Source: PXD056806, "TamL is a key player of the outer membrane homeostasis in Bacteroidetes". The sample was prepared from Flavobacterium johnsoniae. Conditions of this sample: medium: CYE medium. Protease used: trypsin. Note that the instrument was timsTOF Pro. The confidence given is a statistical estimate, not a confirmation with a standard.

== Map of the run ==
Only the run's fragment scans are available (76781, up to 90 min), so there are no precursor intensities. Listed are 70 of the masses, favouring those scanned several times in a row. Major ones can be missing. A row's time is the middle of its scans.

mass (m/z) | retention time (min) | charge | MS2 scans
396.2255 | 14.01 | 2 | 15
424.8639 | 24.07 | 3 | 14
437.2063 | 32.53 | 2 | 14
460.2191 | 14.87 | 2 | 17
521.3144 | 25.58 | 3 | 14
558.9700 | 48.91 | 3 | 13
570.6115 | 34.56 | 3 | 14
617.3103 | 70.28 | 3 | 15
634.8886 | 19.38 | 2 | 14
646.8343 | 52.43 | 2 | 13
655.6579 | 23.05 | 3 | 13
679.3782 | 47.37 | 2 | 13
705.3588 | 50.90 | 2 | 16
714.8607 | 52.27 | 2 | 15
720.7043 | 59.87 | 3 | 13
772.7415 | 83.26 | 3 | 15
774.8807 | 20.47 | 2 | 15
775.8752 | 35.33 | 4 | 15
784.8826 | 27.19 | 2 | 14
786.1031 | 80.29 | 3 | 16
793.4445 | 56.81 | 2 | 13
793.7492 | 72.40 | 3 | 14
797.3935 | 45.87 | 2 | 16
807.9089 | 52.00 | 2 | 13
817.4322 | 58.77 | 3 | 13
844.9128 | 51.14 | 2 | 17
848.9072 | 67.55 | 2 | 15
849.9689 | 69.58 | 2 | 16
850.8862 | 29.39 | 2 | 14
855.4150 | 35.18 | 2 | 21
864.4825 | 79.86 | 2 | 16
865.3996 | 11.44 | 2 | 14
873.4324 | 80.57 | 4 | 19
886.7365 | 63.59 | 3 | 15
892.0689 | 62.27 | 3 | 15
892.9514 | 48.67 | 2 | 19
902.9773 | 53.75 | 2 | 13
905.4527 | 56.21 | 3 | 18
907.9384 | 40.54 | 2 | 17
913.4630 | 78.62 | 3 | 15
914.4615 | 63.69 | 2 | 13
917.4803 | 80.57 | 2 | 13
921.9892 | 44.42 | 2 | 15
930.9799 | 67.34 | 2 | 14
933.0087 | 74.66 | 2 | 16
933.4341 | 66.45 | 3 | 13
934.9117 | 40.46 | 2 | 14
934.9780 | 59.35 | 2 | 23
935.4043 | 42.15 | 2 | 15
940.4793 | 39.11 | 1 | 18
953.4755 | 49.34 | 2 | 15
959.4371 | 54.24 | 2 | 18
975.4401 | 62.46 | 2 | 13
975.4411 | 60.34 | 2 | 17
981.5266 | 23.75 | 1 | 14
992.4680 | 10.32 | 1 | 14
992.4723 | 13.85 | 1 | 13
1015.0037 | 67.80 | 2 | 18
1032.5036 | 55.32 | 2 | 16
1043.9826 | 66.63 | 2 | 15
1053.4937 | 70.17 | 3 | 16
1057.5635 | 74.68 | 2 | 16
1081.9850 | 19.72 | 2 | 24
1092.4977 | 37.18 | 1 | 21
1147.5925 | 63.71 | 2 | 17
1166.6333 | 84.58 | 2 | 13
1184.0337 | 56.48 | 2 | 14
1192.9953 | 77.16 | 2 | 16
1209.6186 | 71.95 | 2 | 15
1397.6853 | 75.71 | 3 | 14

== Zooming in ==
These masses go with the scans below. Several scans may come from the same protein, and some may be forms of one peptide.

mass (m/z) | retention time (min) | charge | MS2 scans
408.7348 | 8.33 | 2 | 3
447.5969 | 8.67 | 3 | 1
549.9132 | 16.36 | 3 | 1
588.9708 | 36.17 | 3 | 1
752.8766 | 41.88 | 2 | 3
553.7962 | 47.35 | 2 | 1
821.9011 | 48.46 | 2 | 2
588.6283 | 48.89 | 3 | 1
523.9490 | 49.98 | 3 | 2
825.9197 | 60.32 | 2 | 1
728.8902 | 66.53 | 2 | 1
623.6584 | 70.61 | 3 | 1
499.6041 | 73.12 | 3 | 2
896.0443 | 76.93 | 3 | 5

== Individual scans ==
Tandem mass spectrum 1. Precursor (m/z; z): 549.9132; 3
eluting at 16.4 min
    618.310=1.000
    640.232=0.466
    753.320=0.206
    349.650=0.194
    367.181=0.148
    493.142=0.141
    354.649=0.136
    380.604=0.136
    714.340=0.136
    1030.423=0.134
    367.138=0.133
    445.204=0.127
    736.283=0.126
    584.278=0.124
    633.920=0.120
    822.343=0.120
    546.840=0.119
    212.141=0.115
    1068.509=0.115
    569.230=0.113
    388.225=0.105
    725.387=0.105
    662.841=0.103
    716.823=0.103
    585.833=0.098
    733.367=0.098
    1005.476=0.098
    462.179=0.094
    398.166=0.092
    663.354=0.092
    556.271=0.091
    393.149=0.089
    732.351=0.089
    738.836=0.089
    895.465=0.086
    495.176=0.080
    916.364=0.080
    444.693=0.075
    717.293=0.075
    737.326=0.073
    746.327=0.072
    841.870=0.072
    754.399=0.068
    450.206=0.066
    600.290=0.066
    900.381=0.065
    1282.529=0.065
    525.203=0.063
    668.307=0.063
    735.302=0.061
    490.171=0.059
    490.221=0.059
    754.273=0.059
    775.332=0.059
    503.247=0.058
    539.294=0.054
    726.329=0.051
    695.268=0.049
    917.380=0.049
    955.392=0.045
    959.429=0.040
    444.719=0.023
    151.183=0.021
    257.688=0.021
Peak labels:
mz,ion
618.310,y6
732.351,y7 +N
525.203,b5
640.232,b6 +D
753.320,b7 +L
1030.423,b9 +YN
503.247,y5-H2O
600.290,y6-H2O
714.340,y7-H2O
393.149,b4-H2O
735.302,b7-H2O
736.283,b7-NH3
367.138,int HND
First choice: GSEHNDLYNPDGTTK (90%)
Source protein: Chorismate synthase (aroC, A5FB38)

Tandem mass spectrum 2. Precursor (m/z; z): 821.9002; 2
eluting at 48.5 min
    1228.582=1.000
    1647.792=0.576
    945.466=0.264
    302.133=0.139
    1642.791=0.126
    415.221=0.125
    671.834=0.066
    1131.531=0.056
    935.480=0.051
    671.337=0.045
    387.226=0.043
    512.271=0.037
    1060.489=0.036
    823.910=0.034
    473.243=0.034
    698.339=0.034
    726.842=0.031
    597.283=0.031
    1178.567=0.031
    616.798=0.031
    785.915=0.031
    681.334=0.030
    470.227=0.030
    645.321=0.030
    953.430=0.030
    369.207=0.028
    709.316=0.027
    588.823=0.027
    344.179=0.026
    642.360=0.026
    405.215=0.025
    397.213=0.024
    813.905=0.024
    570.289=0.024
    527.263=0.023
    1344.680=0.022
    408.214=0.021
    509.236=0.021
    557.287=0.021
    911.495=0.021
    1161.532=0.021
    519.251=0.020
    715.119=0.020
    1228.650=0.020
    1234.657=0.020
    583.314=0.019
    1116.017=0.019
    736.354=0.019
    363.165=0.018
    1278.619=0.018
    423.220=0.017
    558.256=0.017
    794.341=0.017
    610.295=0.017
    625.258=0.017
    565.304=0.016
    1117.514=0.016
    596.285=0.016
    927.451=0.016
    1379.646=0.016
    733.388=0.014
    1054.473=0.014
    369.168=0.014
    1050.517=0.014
Peak labels:
mz,ion
405.215,y3 +ETR
519.251,y4 +N
733.388,y6 +LT
945.466,y8 +PD
473.243,y8^2+
1060.489,y9 +D
1131.531,y10 +A
1228.582,y11 +P
671.337,y12^2+ +L
302.133,b3 +TAE
415.221,b4 +L
512.271,b5 +P
583.314,b6 +A
698.339,b7 +D
927.451,y8-H2O
726.842,y13-H2O^2+
397.213,b4-H2O
565.304,b6-H2O
387.226,a4
1642.791,p
671.834,y12^2+ M+1
First choice: TAELPADPDLTNETR (99%)
Source protein: Protein nucleotidyltransferase YdiU (ydiU, A5FG48)

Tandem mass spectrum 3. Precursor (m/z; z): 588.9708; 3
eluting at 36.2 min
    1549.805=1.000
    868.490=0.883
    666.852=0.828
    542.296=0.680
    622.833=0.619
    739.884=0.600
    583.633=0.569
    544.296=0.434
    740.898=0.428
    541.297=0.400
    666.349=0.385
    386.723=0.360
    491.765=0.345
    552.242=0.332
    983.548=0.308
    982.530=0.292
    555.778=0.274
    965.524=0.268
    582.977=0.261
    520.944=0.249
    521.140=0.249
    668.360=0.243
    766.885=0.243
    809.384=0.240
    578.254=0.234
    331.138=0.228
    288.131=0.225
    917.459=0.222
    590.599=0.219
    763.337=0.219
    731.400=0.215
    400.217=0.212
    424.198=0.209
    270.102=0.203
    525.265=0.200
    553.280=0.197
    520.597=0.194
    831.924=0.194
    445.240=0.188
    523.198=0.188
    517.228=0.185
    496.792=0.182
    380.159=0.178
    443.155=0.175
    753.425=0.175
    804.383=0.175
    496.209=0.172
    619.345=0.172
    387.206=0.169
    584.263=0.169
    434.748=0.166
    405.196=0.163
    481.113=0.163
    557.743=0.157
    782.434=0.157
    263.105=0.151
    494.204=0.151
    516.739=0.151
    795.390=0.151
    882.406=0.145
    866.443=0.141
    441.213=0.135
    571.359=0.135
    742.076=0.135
Peak labels:
mz,ion
445.240,y4
542.296,y5 +P
868.490,y8 +PTK
434.748,y8^2+
982.530,y9 +N
491.765,y9^2+
541.297,y10^2+ +V
622.833,y11^2+ +Y
666.349,y12^2+ +S
739.884,y13^2+ +F
1549.805,y14 +A
525.265,y5-NH3
753.425,y7-H2O
766.885,y14-NH3^2+
First choice: NTAFSYVNPTKPSNPK (99%)
Source protein: Protein nucleotidyltransferase YdiU (ydiU, A5FG48)

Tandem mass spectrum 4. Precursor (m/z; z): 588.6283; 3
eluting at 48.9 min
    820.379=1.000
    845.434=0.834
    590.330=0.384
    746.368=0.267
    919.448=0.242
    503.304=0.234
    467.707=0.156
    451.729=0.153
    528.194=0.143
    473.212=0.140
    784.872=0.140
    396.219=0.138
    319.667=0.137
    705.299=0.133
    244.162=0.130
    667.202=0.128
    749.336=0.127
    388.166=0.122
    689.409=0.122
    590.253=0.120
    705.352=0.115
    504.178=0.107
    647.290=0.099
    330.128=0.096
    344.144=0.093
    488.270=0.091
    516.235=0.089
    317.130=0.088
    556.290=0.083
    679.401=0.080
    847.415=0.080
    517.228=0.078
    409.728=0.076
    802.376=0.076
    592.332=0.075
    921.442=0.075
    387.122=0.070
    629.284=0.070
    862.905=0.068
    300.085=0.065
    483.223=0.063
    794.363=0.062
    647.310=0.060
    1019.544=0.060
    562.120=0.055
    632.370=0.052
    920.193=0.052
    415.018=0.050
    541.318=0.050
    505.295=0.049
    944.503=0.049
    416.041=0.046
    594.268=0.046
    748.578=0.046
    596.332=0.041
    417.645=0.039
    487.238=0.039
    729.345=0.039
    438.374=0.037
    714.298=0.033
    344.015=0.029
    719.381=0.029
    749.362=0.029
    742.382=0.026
Peak labels:
mz,ion
590.330,y5
705.352,y6 +D
820.379,y7 +D
919.448,y8 +V
746.368,b6
845.434,b7 +V
944.503,b8 +V
802.376,y7-H2O
629.284,b5-H2O
729.345,b6-NH3
330.128,int VDD
388.166,int LNC[+57.0215]
First choice: MKLNC[+57.0215]VVVDDSSIQR (99%)
Source protein: Two component transcriptional regulator, LytTR family (Fjoh_3483, A5FE78)

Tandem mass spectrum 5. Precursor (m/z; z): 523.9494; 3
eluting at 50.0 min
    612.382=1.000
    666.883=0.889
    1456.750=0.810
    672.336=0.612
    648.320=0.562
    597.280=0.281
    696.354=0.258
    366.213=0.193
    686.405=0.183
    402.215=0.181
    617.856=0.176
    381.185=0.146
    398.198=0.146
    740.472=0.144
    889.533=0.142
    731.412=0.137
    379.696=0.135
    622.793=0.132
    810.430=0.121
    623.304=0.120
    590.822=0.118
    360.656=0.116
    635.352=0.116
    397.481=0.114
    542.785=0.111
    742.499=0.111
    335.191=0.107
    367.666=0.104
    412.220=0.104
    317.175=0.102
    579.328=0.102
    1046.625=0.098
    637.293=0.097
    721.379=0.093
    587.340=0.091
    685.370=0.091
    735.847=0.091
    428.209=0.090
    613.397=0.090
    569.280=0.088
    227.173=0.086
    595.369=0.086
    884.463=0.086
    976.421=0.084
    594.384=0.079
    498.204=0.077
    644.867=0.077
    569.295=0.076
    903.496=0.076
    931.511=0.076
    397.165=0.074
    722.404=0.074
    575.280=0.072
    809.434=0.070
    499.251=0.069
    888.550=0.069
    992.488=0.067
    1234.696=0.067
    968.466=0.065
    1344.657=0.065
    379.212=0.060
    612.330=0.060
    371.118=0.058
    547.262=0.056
Peak labels:
mz,ion
335.191,y3 +TSK
648.320,y6 +PDT
884.463,y8 +HV
542.785,y10^2+ +IS
622.793,y11^2+ +C[+57.0215]
672.336,y12^2+ +V
1456.750,y13 +L
227.173,b2 +IL
First choice: ILVC[+57.0215]ISHVPDTTSK (99%)
Source protein: Electron transfer flavoprotein subunit beta (Fjoh_1474, A5FJW1)

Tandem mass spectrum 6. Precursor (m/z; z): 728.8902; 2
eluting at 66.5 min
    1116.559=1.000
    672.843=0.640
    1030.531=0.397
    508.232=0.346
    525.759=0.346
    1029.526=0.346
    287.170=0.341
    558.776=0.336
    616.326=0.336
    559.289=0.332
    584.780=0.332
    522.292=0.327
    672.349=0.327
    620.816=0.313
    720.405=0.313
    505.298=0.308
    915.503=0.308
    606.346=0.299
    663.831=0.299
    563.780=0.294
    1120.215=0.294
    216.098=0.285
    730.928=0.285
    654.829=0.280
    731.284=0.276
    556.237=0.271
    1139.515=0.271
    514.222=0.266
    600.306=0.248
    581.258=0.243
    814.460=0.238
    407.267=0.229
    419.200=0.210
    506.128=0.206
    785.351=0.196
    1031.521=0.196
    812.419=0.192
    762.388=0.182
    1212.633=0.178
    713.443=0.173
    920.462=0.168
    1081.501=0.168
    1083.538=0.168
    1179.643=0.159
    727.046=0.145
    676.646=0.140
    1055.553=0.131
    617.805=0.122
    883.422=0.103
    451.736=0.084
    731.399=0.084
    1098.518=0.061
Peak labels:
mz,ion
407.267,y3 +FIK
522.292,y4 +D
1029.526,y8
1116.559,y9 +S
558.776,y9^2+
672.349,y11^2+ +NL
525.759,b9^2+
663.831,y11-NH3^2+
1030.531,y8 M+1
First choice: INLSDTYKDFIK (90%)
Source protein: Two component transcriptional regulator, LytTR family (SAMN05444388_101501, A0A1M5GP47)

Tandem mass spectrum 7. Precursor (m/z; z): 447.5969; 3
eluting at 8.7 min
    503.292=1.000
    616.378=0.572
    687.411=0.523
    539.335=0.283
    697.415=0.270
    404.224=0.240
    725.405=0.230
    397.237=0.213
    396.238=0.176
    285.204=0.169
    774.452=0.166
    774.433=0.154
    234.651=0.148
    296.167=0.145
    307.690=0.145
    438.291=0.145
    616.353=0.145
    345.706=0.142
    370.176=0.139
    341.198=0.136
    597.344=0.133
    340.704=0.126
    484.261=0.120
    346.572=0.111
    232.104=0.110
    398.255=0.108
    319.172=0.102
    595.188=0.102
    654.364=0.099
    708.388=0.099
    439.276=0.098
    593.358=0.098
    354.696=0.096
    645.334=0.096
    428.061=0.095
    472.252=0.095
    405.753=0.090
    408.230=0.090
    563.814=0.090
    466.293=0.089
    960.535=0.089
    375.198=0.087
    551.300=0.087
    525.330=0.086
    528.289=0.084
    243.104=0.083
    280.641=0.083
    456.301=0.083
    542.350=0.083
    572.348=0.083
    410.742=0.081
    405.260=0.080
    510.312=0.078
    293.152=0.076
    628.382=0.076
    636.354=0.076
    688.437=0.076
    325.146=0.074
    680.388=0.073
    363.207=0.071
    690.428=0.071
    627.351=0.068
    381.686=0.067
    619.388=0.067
Peak labels:
mz,ion
404.224,y3 +TQR
503.292,y4 +V
616.378,y5 +I
687.411,y6 +A
774.452,y7 +S
285.204,b2 +RK
439.276,b4 +PG
654.364,b6 +QS
725.405,b7 +A
363.207,b7^2+
636.354,b6-H2O
319.172,b6-NH3^2+
708.388,b7-NH3
354.696,b7-NH3^2+
410.742,b8-H2O^2+
First choice: RKPGQSAIVTQR (99%)
Source protein: Chorismate synthase (aroC, A5FB38)

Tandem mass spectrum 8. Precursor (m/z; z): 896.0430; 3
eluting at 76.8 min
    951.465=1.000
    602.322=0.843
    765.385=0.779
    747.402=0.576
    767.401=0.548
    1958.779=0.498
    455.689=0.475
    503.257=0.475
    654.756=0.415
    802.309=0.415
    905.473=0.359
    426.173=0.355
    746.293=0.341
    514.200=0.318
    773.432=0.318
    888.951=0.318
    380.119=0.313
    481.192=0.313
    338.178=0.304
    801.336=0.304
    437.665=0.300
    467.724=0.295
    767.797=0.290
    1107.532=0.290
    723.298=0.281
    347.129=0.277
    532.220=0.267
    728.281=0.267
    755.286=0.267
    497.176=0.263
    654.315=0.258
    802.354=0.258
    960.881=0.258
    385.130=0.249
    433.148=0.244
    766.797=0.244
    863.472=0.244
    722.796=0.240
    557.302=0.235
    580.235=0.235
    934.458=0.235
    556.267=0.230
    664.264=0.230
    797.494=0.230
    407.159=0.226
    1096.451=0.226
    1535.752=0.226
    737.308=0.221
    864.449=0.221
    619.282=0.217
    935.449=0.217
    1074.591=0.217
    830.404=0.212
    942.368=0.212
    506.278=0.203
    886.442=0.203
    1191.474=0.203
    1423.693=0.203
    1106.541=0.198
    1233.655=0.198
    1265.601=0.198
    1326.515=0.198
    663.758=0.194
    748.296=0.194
Peak labels: none made
First choice: unassigned
A peptide near this m/z would explain some peaks: C[+57.0215]RAENDYATEDFMMWYVAEQR/3 at m/z 895.71, with y4 503.257, y5 602.322, b6 746.293, y6 765.385, y7 951.465

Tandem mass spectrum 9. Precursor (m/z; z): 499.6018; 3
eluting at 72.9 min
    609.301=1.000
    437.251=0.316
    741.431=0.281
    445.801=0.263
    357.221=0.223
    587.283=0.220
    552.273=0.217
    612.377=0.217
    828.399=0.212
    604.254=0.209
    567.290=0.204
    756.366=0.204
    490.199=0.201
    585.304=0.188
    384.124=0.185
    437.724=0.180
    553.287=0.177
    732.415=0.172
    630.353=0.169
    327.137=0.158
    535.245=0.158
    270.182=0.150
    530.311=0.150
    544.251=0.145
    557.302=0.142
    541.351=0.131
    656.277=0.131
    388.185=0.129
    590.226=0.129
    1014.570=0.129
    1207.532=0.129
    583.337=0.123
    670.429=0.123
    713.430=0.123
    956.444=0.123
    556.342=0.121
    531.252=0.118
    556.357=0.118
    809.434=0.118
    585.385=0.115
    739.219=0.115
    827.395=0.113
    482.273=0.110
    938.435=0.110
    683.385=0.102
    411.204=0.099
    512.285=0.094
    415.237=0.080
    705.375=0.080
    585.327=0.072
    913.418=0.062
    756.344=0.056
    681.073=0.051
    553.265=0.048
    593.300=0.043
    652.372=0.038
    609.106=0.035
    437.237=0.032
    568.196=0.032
Peak labels:
mz,ion
437.251,y3 +YVR
552.273,y4 +D
609.301,y5 +G
756.366,y6 +F
827.395,y7 +A
956.444,y8 +E
541.351,b4
741.431,b6 +EA
535.245,y4-NH3
938.435,y8-H2O
652.372,b5-H2O
713.430,a6
First choice: IKWIEAFGDYVR (99%)
Source protein: Two component transcriptional regulator, LytTR family (Fjoh_3483, A5FE78)

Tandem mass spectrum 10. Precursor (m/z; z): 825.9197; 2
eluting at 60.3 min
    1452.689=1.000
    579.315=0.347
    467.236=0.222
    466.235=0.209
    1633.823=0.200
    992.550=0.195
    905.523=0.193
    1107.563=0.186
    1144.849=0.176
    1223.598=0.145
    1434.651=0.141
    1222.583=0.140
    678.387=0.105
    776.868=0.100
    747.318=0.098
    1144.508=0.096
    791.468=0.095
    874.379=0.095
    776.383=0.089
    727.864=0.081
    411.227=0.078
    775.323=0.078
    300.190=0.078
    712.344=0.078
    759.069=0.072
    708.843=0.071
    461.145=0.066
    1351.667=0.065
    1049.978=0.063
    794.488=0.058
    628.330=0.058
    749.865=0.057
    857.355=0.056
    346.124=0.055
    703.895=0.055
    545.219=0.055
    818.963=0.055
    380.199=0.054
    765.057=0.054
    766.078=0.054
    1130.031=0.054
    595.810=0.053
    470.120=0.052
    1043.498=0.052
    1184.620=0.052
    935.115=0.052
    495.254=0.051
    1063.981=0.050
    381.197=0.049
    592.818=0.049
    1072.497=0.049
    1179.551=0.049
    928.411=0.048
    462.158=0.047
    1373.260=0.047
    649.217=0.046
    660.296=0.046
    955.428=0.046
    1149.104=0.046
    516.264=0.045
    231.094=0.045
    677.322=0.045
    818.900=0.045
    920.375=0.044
Peak labels:
mz,ion
466.235,y4
579.315,y5 +L
678.387,y6 +V
791.468,y7 +L
905.523,y8 +N
992.550,y9 +S
1107.563,y10 +D
1222.583,y11 +D
1351.667,y12 +E
1452.689,y13 +T
776.383,y14^2+ +V
300.190,b3 +VVT
1072.497,b10
1434.651,y13-H2O
411.227,b4-H2O
955.428,b9-H2O
346.124,int TED
First choice: VVTEDDSNLVLSTMK (99%)
Source protein: Two component transcriptional regulator, LytTR family (Fjoh_3483, A5FE78)

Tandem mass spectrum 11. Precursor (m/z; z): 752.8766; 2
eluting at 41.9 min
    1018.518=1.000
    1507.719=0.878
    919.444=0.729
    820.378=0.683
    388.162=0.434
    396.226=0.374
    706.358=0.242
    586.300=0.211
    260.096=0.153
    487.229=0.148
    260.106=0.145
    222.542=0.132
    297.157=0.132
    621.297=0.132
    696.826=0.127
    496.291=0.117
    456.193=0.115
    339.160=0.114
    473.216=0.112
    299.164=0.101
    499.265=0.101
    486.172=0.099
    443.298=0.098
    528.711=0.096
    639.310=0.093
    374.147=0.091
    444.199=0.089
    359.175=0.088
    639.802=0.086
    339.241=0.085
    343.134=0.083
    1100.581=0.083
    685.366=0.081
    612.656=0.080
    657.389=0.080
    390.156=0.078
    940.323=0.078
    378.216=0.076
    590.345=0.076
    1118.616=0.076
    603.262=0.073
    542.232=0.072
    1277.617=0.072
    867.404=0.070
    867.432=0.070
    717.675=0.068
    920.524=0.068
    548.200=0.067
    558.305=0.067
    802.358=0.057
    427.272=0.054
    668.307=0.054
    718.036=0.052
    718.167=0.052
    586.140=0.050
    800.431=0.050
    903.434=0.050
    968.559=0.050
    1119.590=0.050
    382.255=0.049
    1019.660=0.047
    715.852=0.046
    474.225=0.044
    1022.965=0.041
Relative to scan 4, the neutral mass is about 259.12 Da lighter. Shared peaks include scan 4's y7 and y8. Shifted by that mass: that scan's b7 to 586.300 (b5 here), b8 to 685.366 (b6 here).
Peak labels:
mz,ion
820.378,y7
919.444,y8 +V
1018.518,y9 +V
1277.617,y11 +C[+57.0215]V
639.310,y11^2+
388.162,b3 +LNC[+57.0215]
487.229,b4 +V
586.300,b5 +V
685.366,b6 +V
802.358,y7-H2O
558.305,a5
359.175,int C[+57.0215]VV
374.147,int NC[+57.0215]V
473.216,int NC[+57.0215]VV
First choice: LNC[+57.0215]VVVDDSSIQR (90%)
Source protein: Two component transcriptional regulator, LytTR family (Fjoh_3483, A5FE78)

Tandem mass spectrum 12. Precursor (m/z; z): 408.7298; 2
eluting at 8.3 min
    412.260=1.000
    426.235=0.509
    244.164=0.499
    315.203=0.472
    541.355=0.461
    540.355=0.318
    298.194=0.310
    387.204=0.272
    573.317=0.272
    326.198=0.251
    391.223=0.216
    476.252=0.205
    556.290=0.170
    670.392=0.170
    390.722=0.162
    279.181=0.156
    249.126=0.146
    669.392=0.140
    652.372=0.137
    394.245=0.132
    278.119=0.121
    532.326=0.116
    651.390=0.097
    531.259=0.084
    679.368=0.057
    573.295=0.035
Peak labels:
mz,ion
244.164,y2 +PK
315.203,y3 +A
412.260,y4 +P
540.355,y5 +K
669.392,y6 +E
573.295,b5
394.245,y4-H2O
651.390,y6-H2O
652.372,y6-NH3
326.198,y6-H2O^2+
387.204,b3-H2O
249.126,a2
426.235,int EKPA
First choice: FEKPAPK (90%)
Source protein: Electron transfer flavoprotein subunit beta (Fjoh_1474, A5FJW1)

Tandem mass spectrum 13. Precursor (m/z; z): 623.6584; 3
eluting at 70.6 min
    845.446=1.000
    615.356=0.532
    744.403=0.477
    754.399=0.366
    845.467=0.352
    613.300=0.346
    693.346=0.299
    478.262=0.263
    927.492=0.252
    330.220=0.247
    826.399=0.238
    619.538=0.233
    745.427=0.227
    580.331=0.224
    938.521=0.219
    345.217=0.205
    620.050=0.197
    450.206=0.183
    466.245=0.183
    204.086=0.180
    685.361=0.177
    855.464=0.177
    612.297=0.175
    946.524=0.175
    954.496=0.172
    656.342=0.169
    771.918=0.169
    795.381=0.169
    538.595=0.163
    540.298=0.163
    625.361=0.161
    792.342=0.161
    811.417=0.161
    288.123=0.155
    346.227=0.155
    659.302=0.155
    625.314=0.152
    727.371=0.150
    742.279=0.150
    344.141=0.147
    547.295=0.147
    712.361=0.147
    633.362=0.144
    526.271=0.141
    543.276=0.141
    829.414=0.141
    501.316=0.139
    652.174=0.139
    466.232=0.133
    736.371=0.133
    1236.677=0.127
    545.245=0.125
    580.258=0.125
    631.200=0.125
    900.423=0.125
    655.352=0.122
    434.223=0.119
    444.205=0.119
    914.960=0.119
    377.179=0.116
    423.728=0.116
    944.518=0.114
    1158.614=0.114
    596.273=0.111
Peak labels:
mz,ion
501.316,y5
615.356,y6 +N
744.403,y7 +E
845.446,y8 +T
944.518,y9 +V
1158.614,y11 +DV
612.297,b6
826.399,b8 +VD
727.371,y7-NH3
927.492,y9-NH3
685.361,y13-NH3^2+
466.232,b5-NH3
693.346,b7-H2O
First choice: GNPTIEVDVVTENGVLGR (90%)
Source protein: Enolase (eno, A5FN12)

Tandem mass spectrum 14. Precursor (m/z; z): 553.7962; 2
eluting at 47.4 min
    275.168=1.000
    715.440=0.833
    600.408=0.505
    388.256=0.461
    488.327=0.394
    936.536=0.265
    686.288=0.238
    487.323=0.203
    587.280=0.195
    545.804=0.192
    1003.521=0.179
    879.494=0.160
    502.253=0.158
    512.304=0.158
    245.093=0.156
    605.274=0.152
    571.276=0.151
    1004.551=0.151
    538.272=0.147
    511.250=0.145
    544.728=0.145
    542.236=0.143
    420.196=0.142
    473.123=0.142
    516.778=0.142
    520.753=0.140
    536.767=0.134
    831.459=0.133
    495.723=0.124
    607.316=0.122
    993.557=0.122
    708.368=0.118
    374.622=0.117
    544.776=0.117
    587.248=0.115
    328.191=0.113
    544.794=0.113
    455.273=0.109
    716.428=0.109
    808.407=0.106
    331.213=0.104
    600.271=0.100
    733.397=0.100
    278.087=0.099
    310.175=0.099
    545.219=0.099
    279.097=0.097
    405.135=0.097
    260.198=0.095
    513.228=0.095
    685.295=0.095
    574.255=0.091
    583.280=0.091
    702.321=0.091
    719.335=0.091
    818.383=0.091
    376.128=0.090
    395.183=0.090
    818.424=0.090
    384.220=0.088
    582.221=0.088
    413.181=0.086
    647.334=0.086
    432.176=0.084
Peak labels:
mz,ion
275.168,y3 +AGK
388.256,y4 +I
487.323,y5 +V
600.408,y6 +L
715.440,y7 +D
719.335,b7
544.794,p-H2O^2+
First choice: NGGYDLVIAGK (99%)
Source protein: Electron transfer flavoprotein subunit beta (Fjoh_1474, A5FJW1)

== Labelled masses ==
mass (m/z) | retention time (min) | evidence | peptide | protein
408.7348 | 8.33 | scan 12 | FEKPAPK | Electron transfer flavoprotein subunit beta (A5FJW1)
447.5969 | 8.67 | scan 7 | RKPGQSAIVTQR | aroC
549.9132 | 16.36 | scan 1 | GSEHNDLYNPDGTTK | aroC
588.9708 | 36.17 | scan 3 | NTAFSYVNPTKPSNPK | ydiU
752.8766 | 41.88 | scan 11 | LNC[+57.0215]VVVDDSSIQR | Two component transcriptional regulator, LytTR family (A5FE78)
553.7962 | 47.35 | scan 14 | NGGYDLVIAGK | Electron transfer flavoprotein subunit beta (A5FJW1)
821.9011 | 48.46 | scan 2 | TAELPADPDLTNETR | ydiU
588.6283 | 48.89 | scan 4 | MKLNC[+57.0215]VVVDDSSIQR | Two component transcriptional regulator, LytTR family (A5FE78)
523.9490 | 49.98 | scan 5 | ILVC[+57.0215]ISHVPDTTSK | Electron transfer flavoprotein subunit beta (A5FJW1)
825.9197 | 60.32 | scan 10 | VVTEDDSNLVLSTMK | Two component transcriptional regulator, LytTR family (A5FE78)
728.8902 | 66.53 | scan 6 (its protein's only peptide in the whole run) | INLSDTYKDFIK | Two component transcriptional regulator, LytTR family (A0A1M5GP47) (rests on one peptide)
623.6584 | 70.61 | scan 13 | GNPTIEVDVVTENGVLGR | eno
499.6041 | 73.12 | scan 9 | IKWIEAFGDYVR | Two component transcriptional regulator, LytTR family (A5FE78)
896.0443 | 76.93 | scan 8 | no label | -

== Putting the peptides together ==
- Scans 1 and 7: 2 peptides of Chorismate synthase (aroC, A5FB38). These scans cover residues 48-59 and 257-271 of its 352 residues.
- Scans 2 and 3: 2 peptides of Protein nucleotidyltransferase YdiU (ydiU, A5FG48). These scans cover residues 11-25 and 29-44 of its 522 residues.
- Scans 4, 9, 10 and 11: 4 peptides of Two component transcriptional regulator, LytTR family (Fjoh_3483, A5FE78). These scans cover residues 1-15 and 148-174 of its 231 residues.
- Scans 5, 12 and 14: 3 peptides of Electron transfer flavoprotein subunit beta (Fjoh_1474, A5FJW1). These scans cover residues 3-16, 105-115 and 217-223 of its 248 residues.